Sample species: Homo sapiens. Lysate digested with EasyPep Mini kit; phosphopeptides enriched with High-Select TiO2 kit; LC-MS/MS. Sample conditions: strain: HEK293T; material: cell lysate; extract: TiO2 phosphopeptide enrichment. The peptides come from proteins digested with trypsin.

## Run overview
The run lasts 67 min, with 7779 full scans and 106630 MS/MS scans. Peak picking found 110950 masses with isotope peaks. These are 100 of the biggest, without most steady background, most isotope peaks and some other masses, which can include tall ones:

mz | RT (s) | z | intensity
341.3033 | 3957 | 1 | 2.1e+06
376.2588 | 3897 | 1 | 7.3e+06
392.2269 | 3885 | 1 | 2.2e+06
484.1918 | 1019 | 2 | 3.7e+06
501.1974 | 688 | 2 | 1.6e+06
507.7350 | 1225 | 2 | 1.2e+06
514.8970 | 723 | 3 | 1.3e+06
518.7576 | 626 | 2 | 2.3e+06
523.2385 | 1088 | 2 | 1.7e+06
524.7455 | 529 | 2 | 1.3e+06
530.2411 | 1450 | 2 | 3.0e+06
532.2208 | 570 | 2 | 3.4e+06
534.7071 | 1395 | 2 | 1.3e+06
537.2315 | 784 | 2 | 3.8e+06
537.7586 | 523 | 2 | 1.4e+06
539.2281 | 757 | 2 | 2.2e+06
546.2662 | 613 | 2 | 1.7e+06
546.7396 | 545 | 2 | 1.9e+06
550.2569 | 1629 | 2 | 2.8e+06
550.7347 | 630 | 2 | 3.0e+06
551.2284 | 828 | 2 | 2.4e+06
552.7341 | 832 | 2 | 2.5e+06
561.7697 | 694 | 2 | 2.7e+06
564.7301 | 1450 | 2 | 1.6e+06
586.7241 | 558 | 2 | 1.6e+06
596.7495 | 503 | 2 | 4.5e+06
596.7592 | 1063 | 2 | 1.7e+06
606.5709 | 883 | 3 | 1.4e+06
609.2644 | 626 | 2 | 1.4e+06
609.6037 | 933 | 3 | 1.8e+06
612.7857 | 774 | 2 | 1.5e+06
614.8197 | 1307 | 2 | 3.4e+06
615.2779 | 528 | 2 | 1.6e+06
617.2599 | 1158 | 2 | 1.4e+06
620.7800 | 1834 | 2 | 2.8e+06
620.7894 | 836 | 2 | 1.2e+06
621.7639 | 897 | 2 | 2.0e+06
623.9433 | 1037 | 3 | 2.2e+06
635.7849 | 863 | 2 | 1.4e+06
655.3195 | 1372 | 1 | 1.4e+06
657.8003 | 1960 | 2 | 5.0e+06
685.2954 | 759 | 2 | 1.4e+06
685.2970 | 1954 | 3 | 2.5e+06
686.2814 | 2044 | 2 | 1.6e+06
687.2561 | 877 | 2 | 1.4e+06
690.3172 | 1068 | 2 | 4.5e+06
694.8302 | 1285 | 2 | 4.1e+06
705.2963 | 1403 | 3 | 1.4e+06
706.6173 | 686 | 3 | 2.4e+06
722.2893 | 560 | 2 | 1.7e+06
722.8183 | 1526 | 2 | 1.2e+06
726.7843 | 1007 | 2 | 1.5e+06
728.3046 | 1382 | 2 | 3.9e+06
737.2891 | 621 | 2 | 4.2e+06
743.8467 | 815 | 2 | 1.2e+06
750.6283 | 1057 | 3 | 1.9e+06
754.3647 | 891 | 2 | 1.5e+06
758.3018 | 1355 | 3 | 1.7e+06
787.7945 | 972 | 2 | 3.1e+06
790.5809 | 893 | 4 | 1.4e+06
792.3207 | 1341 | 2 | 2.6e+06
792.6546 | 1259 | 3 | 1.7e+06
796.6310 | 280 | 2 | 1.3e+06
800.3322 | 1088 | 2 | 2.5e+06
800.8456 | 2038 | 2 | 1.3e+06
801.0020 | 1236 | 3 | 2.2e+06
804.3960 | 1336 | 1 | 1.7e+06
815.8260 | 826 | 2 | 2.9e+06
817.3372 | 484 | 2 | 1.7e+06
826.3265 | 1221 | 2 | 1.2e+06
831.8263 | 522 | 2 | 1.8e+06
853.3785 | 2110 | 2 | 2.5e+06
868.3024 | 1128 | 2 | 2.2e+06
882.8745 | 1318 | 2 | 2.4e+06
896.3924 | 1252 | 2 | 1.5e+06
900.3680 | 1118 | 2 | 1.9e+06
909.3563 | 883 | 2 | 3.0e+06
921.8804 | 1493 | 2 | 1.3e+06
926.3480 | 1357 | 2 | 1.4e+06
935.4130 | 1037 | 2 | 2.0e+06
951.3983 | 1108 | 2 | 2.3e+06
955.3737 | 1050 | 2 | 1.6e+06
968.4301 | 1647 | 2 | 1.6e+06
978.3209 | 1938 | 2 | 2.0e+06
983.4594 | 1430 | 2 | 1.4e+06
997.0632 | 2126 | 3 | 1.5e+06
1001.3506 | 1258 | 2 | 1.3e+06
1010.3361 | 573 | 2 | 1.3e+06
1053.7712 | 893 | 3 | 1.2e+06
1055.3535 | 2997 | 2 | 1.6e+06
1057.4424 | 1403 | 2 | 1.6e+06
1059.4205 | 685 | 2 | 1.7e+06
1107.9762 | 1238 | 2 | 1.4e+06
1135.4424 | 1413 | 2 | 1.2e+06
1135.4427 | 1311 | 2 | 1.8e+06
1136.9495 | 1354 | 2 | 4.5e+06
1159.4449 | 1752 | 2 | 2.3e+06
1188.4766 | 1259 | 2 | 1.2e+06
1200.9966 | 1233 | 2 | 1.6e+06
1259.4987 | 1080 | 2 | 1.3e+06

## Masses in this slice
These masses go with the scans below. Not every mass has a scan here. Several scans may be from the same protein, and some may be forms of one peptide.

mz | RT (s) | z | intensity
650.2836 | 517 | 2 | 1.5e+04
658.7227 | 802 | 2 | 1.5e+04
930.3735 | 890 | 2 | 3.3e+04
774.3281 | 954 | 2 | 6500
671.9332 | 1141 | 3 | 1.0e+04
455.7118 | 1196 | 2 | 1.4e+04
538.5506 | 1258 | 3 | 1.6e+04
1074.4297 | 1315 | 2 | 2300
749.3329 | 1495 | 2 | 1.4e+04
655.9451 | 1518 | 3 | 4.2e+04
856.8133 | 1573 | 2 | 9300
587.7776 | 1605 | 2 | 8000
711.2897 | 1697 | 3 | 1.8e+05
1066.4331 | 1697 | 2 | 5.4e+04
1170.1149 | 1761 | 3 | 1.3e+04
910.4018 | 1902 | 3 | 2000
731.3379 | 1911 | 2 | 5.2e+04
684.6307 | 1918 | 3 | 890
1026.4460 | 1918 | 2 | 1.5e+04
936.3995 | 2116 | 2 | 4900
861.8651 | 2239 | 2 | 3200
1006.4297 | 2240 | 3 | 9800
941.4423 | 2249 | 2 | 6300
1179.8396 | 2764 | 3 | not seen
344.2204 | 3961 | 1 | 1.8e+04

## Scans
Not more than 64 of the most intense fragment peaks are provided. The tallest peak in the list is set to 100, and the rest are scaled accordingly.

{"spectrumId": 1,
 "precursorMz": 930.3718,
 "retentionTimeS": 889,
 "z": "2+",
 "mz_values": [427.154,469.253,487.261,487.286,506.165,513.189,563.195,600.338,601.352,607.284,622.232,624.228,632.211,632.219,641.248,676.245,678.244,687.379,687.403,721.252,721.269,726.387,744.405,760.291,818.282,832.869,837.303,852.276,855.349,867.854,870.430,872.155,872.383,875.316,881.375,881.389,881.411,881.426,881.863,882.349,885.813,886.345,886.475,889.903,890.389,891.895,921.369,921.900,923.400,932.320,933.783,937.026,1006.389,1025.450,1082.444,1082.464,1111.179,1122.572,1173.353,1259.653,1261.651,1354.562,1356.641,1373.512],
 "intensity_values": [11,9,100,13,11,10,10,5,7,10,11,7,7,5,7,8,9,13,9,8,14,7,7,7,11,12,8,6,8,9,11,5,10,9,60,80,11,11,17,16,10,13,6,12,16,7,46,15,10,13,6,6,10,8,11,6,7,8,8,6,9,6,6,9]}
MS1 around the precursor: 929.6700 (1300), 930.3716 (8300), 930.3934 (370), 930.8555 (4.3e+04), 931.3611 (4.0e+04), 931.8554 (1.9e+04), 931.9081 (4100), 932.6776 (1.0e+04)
Sequences that fit:
* GGGSC[Carbamidomethyl]SGSAGGGGS[Phospho]GSLPSQR | 95%
Protein: Protein CASC3 (CASC3, O15234)
Matched peaks: 469.253 -> y4-H2O, 487.261 -> y4, 506.165 -> b6, 563.195 -> b7, 600.338 -> y5, 632.211 -> b8-H2O, 687.379 -> y6, 721.252 -> b9, 726.387 -> y7-H2O, 744.405 -> y7, 870.430 -> y9-H3PO4, 881.389 -> precursor-H3PO4²⁺, 921.369 -> precursor-H2O²⁺, 1025.450 -> y10, 1082.464 -> y11, 1173.353 -> b15, 1354.562 -> y15

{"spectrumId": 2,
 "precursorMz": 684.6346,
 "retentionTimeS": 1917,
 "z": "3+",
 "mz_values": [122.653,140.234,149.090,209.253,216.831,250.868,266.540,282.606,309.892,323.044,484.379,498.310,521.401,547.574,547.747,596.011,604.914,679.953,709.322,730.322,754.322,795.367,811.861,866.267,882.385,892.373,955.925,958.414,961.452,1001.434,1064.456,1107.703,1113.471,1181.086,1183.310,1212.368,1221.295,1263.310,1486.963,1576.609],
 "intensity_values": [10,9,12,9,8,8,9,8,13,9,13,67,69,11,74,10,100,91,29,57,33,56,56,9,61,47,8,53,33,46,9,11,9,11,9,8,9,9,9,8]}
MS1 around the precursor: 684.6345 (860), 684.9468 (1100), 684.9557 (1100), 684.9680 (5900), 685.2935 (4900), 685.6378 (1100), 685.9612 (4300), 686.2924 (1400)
Sequences that fit:
* KDEELDPMDPSSYSDAPR | 90%
Protein: Polyglutamine-binding protein 1 (PQBP1, O60828)
Matched peaks: 547.747 -> y10²⁺, 730.322 -> b6, 754.322 -> b13²⁺, 795.367 -> y7, 882.385 -> y8, 958.414 -> b8, 961.452 -> y9-H2O

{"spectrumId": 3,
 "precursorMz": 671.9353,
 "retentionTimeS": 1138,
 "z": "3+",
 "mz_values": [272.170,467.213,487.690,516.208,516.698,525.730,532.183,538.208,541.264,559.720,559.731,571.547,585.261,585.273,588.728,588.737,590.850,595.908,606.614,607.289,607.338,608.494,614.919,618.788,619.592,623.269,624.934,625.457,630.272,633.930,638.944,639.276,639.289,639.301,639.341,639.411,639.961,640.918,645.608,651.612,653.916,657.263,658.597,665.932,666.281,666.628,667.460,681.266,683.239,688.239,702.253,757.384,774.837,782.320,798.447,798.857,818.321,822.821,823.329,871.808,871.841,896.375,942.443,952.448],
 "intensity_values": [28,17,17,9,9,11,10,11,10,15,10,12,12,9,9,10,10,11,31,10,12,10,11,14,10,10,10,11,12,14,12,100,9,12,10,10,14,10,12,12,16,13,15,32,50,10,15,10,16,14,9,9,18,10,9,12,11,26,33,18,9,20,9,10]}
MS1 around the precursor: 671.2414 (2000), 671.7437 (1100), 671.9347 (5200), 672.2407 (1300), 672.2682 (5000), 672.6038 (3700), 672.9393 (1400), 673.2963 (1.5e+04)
Sequences that fit:
* TERDT[Phospho]PGHGSGWAET[Phospho]PR | 65%
* T[Phospho]ERDTPGHGSGWAET[Phospho]PR | 25%
Protein: Splicing factor 3B subunit 1 (SF3B1, O75533)
Matched peaks (best match): 272.170 -> y2, 467.213 -> b9-H3PO4²⁺, 487.690 -> b8²⁺, 516.208 -> b9²⁺, 559.720 -> b10²⁺, 585.261 -> b5-H3PO4, 639.276 -> precursor-H3PO4³⁺, 657.263 -> y12-H2O²⁺, 665.932 -> precursor-H2O³⁺, 666.281 -> y12²⁺, 681.266 -> b12²⁺, 683.239 -> b5, 822.821 -> b15-H3PO4²⁺, 823.329 -> b15-H3PO4²⁺ isotope, 871.808 -> b15²⁺, 896.375 -> y7, 942.443 -> y9-H3PO4

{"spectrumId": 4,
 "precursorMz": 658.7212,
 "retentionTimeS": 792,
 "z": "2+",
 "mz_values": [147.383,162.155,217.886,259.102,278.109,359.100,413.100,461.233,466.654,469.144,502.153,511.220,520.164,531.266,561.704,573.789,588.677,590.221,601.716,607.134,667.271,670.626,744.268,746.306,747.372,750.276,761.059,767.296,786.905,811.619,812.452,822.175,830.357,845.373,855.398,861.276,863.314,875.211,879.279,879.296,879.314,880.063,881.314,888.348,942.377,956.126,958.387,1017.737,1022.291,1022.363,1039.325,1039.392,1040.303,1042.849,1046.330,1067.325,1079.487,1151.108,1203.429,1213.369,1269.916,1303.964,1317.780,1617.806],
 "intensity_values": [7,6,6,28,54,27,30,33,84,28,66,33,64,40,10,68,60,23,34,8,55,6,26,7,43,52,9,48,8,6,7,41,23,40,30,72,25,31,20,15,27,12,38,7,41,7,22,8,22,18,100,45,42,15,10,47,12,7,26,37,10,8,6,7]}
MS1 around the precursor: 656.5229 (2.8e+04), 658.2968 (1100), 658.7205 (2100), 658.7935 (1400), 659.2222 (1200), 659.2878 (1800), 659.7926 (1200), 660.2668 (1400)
Sequences that fit:
* NYC[Carbamidomethyl]EC[Carbamidomethyl]Y[Phospho]EAK | 90%
Protein: Protein lin-54 homolog (LIN54, Q6MZP7)
Matched peaks: 278.109 -> b2, 520.164 -> y7²⁺, 590.221 -> y4, 861.276 -> y6-H2O, 879.296 -> y6, 1022.291 -> y7-NH3, 1039.325 -> y7

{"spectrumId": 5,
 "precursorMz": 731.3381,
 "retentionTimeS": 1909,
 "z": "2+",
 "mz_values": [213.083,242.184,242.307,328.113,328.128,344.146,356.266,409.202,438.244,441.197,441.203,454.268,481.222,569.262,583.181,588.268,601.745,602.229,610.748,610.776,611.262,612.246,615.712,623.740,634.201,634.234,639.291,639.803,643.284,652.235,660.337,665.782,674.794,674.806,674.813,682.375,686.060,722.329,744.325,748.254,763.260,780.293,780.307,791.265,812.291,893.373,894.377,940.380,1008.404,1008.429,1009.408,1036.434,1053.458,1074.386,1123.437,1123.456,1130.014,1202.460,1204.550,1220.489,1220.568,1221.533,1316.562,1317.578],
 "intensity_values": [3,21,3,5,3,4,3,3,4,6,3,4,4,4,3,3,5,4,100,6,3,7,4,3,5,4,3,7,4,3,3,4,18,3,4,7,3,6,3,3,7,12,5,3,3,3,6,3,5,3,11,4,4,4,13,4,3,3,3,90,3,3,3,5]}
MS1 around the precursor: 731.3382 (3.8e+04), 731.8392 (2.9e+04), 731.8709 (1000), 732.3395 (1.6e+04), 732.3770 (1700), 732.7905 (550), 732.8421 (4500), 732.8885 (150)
Sequences that fit:
* LKPDDIQY[Phospho]FDK | 99%
Protein: Splicing factor 3B subunit 1 (SF3B1, O75533)
Matched peaks: 242.184 -> b2, 328.113 -> int. PDD, 344.146 -> int. DDI, 409.202 -> y3, 441.197 -> int. PDDI, 454.268 -> b4, 601.745 -> y9-H2O²⁺, 602.229 -> y9-NH3²⁺, 610.748 -> y9²⁺, 634.234 -> y4-H2O, 652.235 -> y4, 665.782 -> y10-H2O²⁺, 674.794 -> y10²⁺, 682.375 -> b6, 722.329 -> precursor-H2O²⁺, 763.260 -> y5-NH3, 780.293 -> y5, 893.373 -> y6, 1008.404 -> y7, 1036.434 -> b8-NH3, 1053.458 -> b8, 1123.437 -> y8, 1202.460 -> y9-H2O, 1220.489 -> y9

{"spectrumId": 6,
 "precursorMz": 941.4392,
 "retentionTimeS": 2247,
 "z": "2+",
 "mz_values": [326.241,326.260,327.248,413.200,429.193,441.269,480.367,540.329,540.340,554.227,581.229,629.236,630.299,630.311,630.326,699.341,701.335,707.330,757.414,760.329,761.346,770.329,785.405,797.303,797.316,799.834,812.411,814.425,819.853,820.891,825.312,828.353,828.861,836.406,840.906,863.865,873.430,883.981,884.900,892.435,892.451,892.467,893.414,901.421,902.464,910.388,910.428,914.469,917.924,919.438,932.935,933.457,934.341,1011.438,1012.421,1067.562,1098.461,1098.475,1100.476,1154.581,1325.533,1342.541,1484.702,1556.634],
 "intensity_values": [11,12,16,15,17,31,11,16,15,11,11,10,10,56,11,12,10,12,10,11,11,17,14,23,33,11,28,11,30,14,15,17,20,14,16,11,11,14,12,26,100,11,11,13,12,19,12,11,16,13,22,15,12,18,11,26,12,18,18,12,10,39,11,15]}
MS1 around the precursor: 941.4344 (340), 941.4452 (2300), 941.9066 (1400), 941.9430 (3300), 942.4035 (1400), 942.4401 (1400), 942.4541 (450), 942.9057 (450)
Sequences that fit:
* LLVDVDESTLS[Phospho]PEEQK | 99%
Protein: Splicing factor 3B subunit 1 (SF3B1, O75533)
Matched peaks: 326.241 -> b3, 441.269 -> b4, 540.340 -> b5, 630.311 -> y5, 699.341 -> y6-H3PO4, 797.303 -> y6, 812.411 -> y7-H3PO4, 819.853 -> y14-NH3²⁺, 828.353 -> y14²⁺, 828.861 -> y14²⁺ isotope, 884.900 -> y15²⁺, 892.451 -> precursor-H3PO4²⁺, 910.388 -> y7, 932.935 -> precursor-NH3²⁺, 1011.438 -> y8, 1067.562 -> b10-H2O, 1098.475 -> y9, 1154.581 -> b11-H3PO4, 1325.533 -> y11-NH3, 1342.541 -> y11, 1556.634 -> y13

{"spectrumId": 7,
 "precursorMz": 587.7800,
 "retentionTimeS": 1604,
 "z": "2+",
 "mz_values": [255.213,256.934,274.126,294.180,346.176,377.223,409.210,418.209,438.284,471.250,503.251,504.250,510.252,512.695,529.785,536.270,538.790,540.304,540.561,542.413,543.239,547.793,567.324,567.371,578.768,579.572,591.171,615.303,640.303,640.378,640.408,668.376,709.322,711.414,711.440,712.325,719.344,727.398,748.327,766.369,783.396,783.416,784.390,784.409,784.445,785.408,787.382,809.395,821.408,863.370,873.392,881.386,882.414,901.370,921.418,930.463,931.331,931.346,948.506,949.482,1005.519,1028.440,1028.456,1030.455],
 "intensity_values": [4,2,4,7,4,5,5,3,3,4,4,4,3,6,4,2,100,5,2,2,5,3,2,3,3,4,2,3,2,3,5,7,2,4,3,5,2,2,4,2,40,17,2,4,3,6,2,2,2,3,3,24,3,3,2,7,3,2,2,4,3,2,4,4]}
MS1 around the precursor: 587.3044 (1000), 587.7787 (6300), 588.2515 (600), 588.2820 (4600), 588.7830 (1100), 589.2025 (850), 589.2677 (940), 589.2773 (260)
Sequences that fit:
* VRLS[Phospho]ETDFK | 98%
Protein: Pre-mRNA-splicing regulator WTAP (WTAP, Q15007)
Matched peaks: 294.180 -> y2, 409.210 -> y3, 438.284 -> b4-H3PO4, 510.252 -> y4, 538.790 -> precursor-H3PO4²⁺, 567.324 -> b5-H3PO4, 578.768 -> precursor-H2O²⁺, 668.376 -> b6-H3PO4, 748.327 -> b6-H2O, 783.396 -> b7-H3PO4, 821.408 -> y7-H3PO4, 863.370 -> b7-H2O, 881.386 -> b7, 901.370 -> y7-H2O, 930.463 -> b8-H3PO4, 1028.440 -> b8

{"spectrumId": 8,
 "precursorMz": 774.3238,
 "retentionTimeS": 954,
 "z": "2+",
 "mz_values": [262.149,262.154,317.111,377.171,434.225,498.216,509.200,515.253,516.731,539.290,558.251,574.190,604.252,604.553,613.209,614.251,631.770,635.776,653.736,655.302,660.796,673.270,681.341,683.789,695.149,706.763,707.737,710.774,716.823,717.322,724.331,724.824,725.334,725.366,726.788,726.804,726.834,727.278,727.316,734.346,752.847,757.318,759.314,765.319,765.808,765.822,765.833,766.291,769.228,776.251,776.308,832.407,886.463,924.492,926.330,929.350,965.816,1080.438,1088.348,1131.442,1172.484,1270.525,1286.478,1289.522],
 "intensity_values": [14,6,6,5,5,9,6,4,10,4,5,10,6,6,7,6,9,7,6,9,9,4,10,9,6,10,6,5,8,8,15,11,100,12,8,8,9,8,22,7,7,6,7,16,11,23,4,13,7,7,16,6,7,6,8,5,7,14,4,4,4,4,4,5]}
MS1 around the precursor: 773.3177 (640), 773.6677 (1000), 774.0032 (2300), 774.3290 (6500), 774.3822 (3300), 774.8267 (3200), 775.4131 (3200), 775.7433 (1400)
Sequences that fit:
* KMTGS[Phospho]NTEEIDSR | 50%
* KMTGSNT[Phospho]EEIDSR | 20%
* KMT[Phospho]GSNTEEIDSR | 20%
Protein: Oxidation resistance protein 1 (OXR1, Q8N573)
Matched peaks (best match): 262.149 -> y2, 377.171 -> y3, 516.731 -> y9-H3PO4²⁺, 725.334 -> precursor-H3PO4²⁺, 765.319 -> precursor-H2O²⁺, 765.808 -> precursor-NH3²⁺, 765.822 -> precursor-H2O²⁺ isotope, 929.350 -> b8, 1286.478 -> b11

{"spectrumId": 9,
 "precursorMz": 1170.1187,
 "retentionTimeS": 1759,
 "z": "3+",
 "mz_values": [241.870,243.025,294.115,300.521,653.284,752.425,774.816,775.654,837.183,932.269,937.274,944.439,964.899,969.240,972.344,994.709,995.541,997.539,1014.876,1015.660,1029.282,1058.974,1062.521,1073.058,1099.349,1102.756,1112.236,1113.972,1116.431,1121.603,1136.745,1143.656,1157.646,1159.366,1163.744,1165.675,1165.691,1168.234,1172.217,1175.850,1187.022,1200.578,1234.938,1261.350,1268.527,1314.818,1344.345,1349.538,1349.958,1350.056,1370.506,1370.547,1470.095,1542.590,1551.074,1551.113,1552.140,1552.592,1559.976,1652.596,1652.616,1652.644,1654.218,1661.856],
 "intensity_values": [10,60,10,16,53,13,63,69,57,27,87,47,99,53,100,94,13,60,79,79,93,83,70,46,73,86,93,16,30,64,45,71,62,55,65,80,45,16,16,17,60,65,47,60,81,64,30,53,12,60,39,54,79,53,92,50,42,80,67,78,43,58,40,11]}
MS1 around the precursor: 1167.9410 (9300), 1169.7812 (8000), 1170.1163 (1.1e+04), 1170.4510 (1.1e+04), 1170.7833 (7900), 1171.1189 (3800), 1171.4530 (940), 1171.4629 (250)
Sequences that fit: no reliable match

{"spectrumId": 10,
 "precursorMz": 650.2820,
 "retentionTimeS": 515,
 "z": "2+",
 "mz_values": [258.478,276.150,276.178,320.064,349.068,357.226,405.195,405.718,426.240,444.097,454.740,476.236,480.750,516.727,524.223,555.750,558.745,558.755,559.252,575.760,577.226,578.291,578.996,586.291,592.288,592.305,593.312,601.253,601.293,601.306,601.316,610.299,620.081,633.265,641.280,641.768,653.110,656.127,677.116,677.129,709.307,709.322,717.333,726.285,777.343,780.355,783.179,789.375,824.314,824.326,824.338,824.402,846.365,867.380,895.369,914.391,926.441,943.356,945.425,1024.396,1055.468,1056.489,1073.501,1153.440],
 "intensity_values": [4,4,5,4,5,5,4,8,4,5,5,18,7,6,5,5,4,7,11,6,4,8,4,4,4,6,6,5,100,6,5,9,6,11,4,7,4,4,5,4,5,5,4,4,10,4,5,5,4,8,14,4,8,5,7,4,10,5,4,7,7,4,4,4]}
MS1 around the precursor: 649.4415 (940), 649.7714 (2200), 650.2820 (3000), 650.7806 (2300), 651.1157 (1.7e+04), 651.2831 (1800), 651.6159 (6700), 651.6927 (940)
Sequences that fit:
* LRSS[Phospho]NADAEEK | 75%
* LRS[Phospho]SNADAEEK | 25%
Protein: Polyglutamine-binding protein 1 (PQBP1, O60828)
Matched peaks (best match): 276.150 -> y2, 357.226 -> b3, 405.195 -> y3, 426.240 -> b4-H3PO4, 476.236 -> y4, 524.223 -> b4, 577.226 -> b10²⁺, 601.293 -> precursor-H3PO4²⁺, 641.280 -> precursor-H2O²⁺, 641.768 -> precursor-NH3²⁺, 709.307 -> b6, 824.326 -> b7, 895.369 -> b8, 926.441 -> b9-H3PO4, 943.356 -> y8, 1024.396 -> b9, 1055.468 -> b10-H3PO4, 1153.440 -> b10

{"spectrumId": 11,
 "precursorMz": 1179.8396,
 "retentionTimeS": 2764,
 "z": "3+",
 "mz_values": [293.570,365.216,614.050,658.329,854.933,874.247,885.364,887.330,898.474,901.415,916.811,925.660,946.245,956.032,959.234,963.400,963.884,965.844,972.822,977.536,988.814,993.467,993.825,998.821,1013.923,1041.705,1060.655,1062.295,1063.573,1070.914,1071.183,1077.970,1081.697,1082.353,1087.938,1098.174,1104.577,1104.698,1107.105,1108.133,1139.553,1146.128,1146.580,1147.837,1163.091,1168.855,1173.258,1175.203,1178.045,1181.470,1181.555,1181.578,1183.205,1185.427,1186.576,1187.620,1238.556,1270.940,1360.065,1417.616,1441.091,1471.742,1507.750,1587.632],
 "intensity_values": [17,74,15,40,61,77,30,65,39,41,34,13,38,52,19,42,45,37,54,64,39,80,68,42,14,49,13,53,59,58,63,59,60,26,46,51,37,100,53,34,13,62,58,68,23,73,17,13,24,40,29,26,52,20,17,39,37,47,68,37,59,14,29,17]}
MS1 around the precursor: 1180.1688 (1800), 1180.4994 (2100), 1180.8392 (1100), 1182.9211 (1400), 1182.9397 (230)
Sequences that fit: no confident match

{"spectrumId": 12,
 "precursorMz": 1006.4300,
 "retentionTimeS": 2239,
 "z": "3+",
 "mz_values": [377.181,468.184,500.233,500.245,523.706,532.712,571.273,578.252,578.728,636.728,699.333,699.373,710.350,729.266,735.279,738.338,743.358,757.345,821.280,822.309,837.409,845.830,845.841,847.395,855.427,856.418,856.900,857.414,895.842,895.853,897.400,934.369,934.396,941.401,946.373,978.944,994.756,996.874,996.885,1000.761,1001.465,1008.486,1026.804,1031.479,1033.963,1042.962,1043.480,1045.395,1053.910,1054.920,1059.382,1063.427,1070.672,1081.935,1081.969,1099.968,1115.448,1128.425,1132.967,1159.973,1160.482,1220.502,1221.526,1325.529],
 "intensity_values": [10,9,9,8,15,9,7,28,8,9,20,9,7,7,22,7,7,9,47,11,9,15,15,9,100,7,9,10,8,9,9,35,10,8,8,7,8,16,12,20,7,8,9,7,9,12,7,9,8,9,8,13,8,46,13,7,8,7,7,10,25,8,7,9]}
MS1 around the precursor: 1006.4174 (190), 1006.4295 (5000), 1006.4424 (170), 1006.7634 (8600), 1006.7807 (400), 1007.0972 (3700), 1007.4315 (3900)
Sequences that fit:
* AALDEAQGVGLDSTGYYDQEIY[Phospho]GGSDSR | 90%
Protein: Splicing factor 3B subunit 1 (SF3B1, O75533)
Matched peaks: 377.181 -> y3, 500.233 -> b5, 571.273 -> b6, 578.252 -> y6, 699.333 -> b7, 735.279 -> y12²⁺, 738.338 -> b8-H2O, 821.280 -> y7, 837.409 -> b9-H2O, 855.427 -> b9, 895.853 -> y15²⁺, 934.369 -> y8, 996.874 -> y17²⁺, 1000.761 -> precursor-NH3³⁺, 1008.486 -> b11-NH3, 1045.395 -> y9-H2O, 1063.427 -> y9, 1081.935 -> y19²⁺, 1159.973 -> y21²⁺, 1160.482 -> y21²⁺ isotope

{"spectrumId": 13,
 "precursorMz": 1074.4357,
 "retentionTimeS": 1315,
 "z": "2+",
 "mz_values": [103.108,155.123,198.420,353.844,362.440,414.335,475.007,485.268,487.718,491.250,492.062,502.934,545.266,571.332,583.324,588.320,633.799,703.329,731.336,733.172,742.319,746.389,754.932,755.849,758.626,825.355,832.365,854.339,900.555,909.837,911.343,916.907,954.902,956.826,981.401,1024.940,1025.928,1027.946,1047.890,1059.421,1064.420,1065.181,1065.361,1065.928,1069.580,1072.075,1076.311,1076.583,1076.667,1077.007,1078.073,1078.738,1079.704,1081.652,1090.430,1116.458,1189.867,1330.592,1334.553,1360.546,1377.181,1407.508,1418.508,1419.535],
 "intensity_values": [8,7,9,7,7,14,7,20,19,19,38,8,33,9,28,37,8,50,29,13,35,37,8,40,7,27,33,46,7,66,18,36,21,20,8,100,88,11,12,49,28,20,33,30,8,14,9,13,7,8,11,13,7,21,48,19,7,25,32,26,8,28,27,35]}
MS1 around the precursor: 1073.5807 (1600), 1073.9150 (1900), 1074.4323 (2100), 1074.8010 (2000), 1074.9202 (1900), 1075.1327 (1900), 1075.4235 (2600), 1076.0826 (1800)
Sequences that fit:
* KDEELDPM[Oxidation]DPSSY[Phospho]SDAPR | 60%
* another sequence or form | 40%
Protein: Polyglutamine-binding protein 1 (PQBP1, O60828), if the peptide is right
Matched peaks: 545.266 -> y5, 1059.421 -> y9, 1065.928 -> precursor-NH3²⁺, 1360.546 -> b12, 1418.508 -> y12

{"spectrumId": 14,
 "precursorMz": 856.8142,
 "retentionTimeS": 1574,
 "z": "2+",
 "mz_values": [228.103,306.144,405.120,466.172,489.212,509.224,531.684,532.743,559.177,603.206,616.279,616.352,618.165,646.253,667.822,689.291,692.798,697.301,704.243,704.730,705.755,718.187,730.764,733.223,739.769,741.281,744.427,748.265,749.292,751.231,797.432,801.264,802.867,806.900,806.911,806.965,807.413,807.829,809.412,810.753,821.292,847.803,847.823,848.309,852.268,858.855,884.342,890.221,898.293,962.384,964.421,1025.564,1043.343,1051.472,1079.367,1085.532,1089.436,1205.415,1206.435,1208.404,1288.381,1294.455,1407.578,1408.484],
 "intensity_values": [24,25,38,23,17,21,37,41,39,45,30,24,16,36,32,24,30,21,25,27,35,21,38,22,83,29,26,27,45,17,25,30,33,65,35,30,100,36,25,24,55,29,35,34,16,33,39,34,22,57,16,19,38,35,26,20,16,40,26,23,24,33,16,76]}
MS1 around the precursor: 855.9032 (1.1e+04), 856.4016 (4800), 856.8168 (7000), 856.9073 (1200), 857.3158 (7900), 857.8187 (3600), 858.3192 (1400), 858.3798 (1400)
Sequences that fit:
* AYADSY[Phospho]YYEDGGMK | 40%
* another sequence or form | 60%
Protein: Coiled-coil domain-containing protein 50 (CCDC50, Q8IVM0), if the peptide is right
Matched peaks: 306.144 -> b3, 489.212 -> y5-H2O, 603.206 -> y9²⁺, 704.243 -> y11²⁺, 730.764 -> y12-H2O²⁺, 733.223 -> b6-H2O, 739.769 -> y12²⁺, 751.231 -> b6, 807.829 -> precursor-H3PO4²⁺, 821.292 -> y13²⁺, 847.803 -> precursor-H2O²⁺, 848.309 -> precursor-NH3²⁺, 962.384 -> y8, 1205.415 -> y9

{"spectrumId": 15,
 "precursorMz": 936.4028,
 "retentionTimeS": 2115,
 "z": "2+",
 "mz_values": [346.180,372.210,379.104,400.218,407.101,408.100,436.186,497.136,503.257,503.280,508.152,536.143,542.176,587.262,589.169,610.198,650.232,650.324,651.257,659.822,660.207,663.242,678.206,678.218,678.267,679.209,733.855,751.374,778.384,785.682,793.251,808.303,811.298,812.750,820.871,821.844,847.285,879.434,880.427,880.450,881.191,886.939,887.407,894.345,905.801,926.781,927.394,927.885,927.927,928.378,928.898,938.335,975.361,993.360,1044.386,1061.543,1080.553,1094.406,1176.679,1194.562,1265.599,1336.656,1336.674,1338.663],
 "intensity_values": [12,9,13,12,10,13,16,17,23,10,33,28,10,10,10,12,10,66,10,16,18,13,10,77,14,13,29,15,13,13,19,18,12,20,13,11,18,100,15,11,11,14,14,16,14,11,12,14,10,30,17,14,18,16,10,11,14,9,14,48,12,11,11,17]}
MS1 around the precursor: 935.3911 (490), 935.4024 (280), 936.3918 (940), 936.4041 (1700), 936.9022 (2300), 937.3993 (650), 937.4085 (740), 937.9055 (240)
Sequences that fit:
* Y[Phospho]YEAADTVTQFDNVR | 95%
Protein: SWI/SNF complex subunit SMARCC2 (SMARCC2, Q8TAQ2)
Matched peaks: 379.104 -> a2, 407.101 -> b2, 503.257 -> y4, 508.152 -> a3, 536.143 -> b3, 589.169 -> b4-H2O, 650.324 -> y5, 659.822 -> y12-H2O²⁺, 660.207 -> b5-H2O, 678.218 -> b5, 778.384 -> y6, 793.251 -> b6, 879.434 -> y7, 887.407 -> precursor-H3PO4²⁺, 927.394 -> precursor-H2O²⁺, 927.885 -> precursor-NH3²⁺, 928.378 -> precursor-NH3²⁺ isotope, 975.361 -> b8-H2O, 993.360 -> b8, 1061.543 -> y9-H2O, 1094.406 -> b9, 1194.562 -> y10, 1265.599 -> y11, 1336.656 -> y12

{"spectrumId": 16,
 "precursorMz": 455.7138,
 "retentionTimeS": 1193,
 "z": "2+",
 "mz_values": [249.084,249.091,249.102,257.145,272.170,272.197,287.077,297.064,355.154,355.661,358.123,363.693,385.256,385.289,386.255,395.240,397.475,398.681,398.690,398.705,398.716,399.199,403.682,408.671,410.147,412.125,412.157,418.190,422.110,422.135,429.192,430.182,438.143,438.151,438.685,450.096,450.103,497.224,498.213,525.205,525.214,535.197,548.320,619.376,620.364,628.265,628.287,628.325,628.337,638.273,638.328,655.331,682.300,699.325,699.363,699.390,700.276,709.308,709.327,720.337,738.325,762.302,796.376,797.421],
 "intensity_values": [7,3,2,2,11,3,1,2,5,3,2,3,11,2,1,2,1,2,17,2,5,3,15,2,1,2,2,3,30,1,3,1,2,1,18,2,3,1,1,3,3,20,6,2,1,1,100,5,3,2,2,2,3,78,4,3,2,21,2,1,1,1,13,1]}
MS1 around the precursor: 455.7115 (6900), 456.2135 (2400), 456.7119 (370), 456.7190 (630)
Sequences that fit:
* NPAY[Phospho]IPR | 99%
Protein: Protein CASC3 (CASC3, O15234)
Matched peaks: 272.170 -> y2, 385.256 -> y3, 398.690 -> y6²⁺, 412.125 -> int. PAY[Phospho], 525.214 -> int. PAY[Phospho]I, 628.287 -> y4, 682.300 -> y5-NH3, 699.325 -> y5, 796.376 -> y6

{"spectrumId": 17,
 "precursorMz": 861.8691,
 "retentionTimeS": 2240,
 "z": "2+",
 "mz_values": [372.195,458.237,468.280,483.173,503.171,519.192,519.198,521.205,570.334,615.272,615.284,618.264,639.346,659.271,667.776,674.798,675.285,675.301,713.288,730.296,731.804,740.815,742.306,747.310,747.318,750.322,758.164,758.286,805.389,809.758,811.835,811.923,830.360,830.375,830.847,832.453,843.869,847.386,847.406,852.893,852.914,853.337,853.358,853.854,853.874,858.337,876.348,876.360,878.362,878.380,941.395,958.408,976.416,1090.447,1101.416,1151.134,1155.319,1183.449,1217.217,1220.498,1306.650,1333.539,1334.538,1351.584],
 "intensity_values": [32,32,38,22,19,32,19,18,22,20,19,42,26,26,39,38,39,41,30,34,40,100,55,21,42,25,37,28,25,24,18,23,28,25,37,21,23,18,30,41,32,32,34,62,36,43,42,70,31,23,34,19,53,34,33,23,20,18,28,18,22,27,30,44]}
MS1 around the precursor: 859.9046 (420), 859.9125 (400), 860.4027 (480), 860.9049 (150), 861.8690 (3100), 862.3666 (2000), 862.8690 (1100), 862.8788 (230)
Sequences that fit:
* ELFNEDVEEVTY[Phospho]R | 98%
Protein: Nuclear prelamin A recognition factor (NARF, Q9UHQ1)
Matched peaks: 372.195 -> b3-H2O, 519.198 -> y3, 615.272 -> b5-H2O, 618.264 -> y4, 730.296 -> b6-H2O, 731.804 -> y11-H2O²⁺, 740.815 -> y11²⁺, 747.310 -> y5, 830.360 -> b7-NH3, 847.386 -> b7, 853.358 -> precursor-NH3²⁺, 853.854 -> precursor-NH3²⁺ isotope, 858.337 -> y6-H2O, 876.348 -> y6, 958.408 -> b8-H2O, 976.416 -> b8, 1090.447 -> y8, 1333.539 -> y10, 1334.538 -> y10 isotope

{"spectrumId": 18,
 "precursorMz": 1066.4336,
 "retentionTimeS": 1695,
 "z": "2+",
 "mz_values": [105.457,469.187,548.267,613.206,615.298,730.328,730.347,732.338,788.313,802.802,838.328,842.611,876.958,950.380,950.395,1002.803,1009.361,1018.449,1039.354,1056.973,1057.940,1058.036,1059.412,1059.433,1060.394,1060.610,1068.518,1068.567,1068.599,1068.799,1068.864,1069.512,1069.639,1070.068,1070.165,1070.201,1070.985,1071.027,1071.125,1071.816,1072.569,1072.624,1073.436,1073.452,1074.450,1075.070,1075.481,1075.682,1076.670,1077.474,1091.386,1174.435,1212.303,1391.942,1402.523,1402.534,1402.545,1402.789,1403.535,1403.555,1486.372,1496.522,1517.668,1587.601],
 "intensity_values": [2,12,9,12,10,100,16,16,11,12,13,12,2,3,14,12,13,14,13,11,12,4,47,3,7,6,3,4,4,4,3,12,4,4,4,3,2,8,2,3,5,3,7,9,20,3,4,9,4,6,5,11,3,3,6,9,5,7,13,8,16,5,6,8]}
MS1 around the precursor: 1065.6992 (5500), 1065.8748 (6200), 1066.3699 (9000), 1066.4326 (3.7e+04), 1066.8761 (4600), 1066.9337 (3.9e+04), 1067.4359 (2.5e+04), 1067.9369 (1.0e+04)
Sequences that fit:
* KDEELDPMDPSSY[Phospho]SDAPR | 90%
Protein: Polyglutamine-binding protein 1 (PQBP1, O60828)
Matched peaks: 615.298 -> b5, 730.328 -> b6, 788.313 -> y6, 1059.412 -> y9, 1073.452 -> b9, 1174.435 -> y10, 1402.534 -> y12, 1403.535 -> y12 isotope, 1587.601 -> b13

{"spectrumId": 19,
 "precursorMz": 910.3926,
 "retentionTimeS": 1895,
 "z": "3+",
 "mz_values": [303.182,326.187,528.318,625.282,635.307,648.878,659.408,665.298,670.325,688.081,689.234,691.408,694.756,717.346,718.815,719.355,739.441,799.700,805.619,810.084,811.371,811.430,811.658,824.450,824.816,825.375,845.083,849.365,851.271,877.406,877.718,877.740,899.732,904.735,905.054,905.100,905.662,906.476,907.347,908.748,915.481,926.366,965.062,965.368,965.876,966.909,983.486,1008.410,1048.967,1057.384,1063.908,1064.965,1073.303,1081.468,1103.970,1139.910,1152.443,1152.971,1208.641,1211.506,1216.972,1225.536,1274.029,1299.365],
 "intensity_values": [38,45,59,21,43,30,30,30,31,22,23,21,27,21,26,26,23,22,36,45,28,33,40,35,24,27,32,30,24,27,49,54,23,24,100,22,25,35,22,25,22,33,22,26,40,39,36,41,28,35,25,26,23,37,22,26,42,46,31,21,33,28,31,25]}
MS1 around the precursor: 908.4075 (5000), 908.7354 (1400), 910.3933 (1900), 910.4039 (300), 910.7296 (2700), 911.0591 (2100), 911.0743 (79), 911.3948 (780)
Sequences that fit:
* ALIQTC[Carbamidomethyl]LNS[Phospho]PDS[Phospho]PPRSDPTTDQR | 90%
Protein: Serum response factor (SRF, P11831)
Matched peaks: 303.182 -> y2, 635.307 -> y11²⁺, 670.325 -> b6-NH3, 717.346 -> y6, 718.815 -> y12²⁺, 877.740 -> precursor-H3PO4³⁺, 965.368 -> y16²⁺, 965.876 -> y16²⁺ isotope, 983.486 -> b9-H3PO4, 1081.468 -> b9, 1152.443 -> y19²⁺

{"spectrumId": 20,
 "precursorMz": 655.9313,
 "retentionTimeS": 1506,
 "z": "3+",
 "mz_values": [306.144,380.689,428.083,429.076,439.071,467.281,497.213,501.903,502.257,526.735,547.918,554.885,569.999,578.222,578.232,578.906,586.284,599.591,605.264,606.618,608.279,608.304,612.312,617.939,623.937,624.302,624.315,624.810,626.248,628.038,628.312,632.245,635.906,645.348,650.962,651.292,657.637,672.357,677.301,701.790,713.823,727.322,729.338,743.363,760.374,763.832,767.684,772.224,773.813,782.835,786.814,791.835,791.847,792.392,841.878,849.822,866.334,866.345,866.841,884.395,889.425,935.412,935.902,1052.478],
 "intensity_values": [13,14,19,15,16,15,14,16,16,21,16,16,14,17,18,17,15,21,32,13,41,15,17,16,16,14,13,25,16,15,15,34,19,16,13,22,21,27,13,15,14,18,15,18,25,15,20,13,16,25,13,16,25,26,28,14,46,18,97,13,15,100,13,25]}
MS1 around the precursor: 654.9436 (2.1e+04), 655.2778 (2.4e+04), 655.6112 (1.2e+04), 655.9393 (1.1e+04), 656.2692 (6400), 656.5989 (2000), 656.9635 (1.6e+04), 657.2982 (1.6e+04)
Sequences that fit:
* AYADSY[Phospho]YYEDGGMKPR | 60%
* AYADS[Phospho]YYYEDGGMKPR | 20%
* AYADSYY[Phospho]YEDGGMKPR | 10%
Protein: Coiled-coil domain-containing protein 50 (CCDC50, Q8IVM0)
Matched peaks (best match): 306.144 -> b3, 380.689 -> y7²⁺, 526.735 -> y9²⁺, 608.279 -> y10²⁺, 628.312 -> y6-NH3, 632.245 -> y15³⁺, 645.348 -> y6, 760.374 -> y7, 866.334 -> y14²⁺, 889.425 -> y8, 1052.478 -> y9

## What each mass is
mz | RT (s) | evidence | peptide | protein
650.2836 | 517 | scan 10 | LRSS[Phospho]NADAEEK (site uncertain) | PQBP1
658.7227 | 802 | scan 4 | NYC[Carbamidomethyl]EC[Carbamidomethyl]Y[Phospho]EAK | LIN54
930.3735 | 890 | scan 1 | GGGSC[Carbamidomethyl]SGSAGGGGS[Phospho]GSLPSQR | CASC3
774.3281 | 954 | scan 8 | KMTGS[Phospho]NTEEIDSR (site uncertain) | OXR1
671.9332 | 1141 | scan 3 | TERDT[Phospho]PGHGSGWAET[Phospho]PR (site uncertain) | SF3B1
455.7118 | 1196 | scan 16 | NPAY[Phospho]IPR | CASC3
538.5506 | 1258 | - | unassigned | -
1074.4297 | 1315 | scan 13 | KDEELDPM[Oxidation]DPSSY[Phospho]SDAPR (uncertain) | PQBP1, if the peptide is right
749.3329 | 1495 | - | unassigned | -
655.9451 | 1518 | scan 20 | AYADSY[Phospho]YYEDGGMKPR (site uncertain) | CCDC50
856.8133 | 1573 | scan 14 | AYADSY[Phospho]YYEDGGMK (only a guess) | CCDC50, if the peptide is right
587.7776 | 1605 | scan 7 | VRLS[Phospho]ETDFK | WTAP
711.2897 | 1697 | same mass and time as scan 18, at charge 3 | KDEELDPMDPSSY[Phospho]SDAPR | PQBP1
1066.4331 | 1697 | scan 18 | KDEELDPMDPSSY[Phospho]SDAPR | PQBP1
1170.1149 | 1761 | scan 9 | unassigned | -
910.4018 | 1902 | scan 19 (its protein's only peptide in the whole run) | ALIQTC[Carbamidomethyl]LNS[Phospho]PDS[Phospho]PPRSDPTTDQR | SRF (rests on one peptide)
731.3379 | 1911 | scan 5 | LKPDDIQY[Phospho]FDK | SF3B1
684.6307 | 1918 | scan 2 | KDEELDPMDPSSYSDAPR | PQBP1
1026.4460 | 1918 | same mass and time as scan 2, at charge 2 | KDEELDPMDPSSYSDAPR | PQBP1
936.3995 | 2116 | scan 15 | Y[Phospho]YEAADTVTQFDNVR | SMARCC2
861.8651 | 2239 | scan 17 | ELFNEDVEEVTY[Phospho]R | NARF
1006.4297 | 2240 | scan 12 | AALDEAQGVGLDSTGYYDQEIY[Phospho]GGSDSR | SF3B1
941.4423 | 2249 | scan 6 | LLVDVDESTLS[Phospho]PEEQK | SF3B1
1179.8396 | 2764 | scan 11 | unassigned | -
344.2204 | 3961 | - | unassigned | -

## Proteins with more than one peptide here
- Scans 1 and 16: 2 peptides of Protein CASC3 (CASC3, O15234). These scans cover residues 32-52 and 178-184 of its 703 residues.
- Scans 2, 10 and 18: 2 peptides of Polyglutamine-binding protein 1 (PQBP1, O60828). These scans cover residues 92-102 and 197-214 of its 265 residues. Scan 13 may belong here too.
- Scans 3, 5, 6 and 12: 4 peptides of Splicing factor 3B subunit 1 (SF3B1, O75533). These scans cover residues 23-50, 299-315 and 467-493 of its 1304 residues.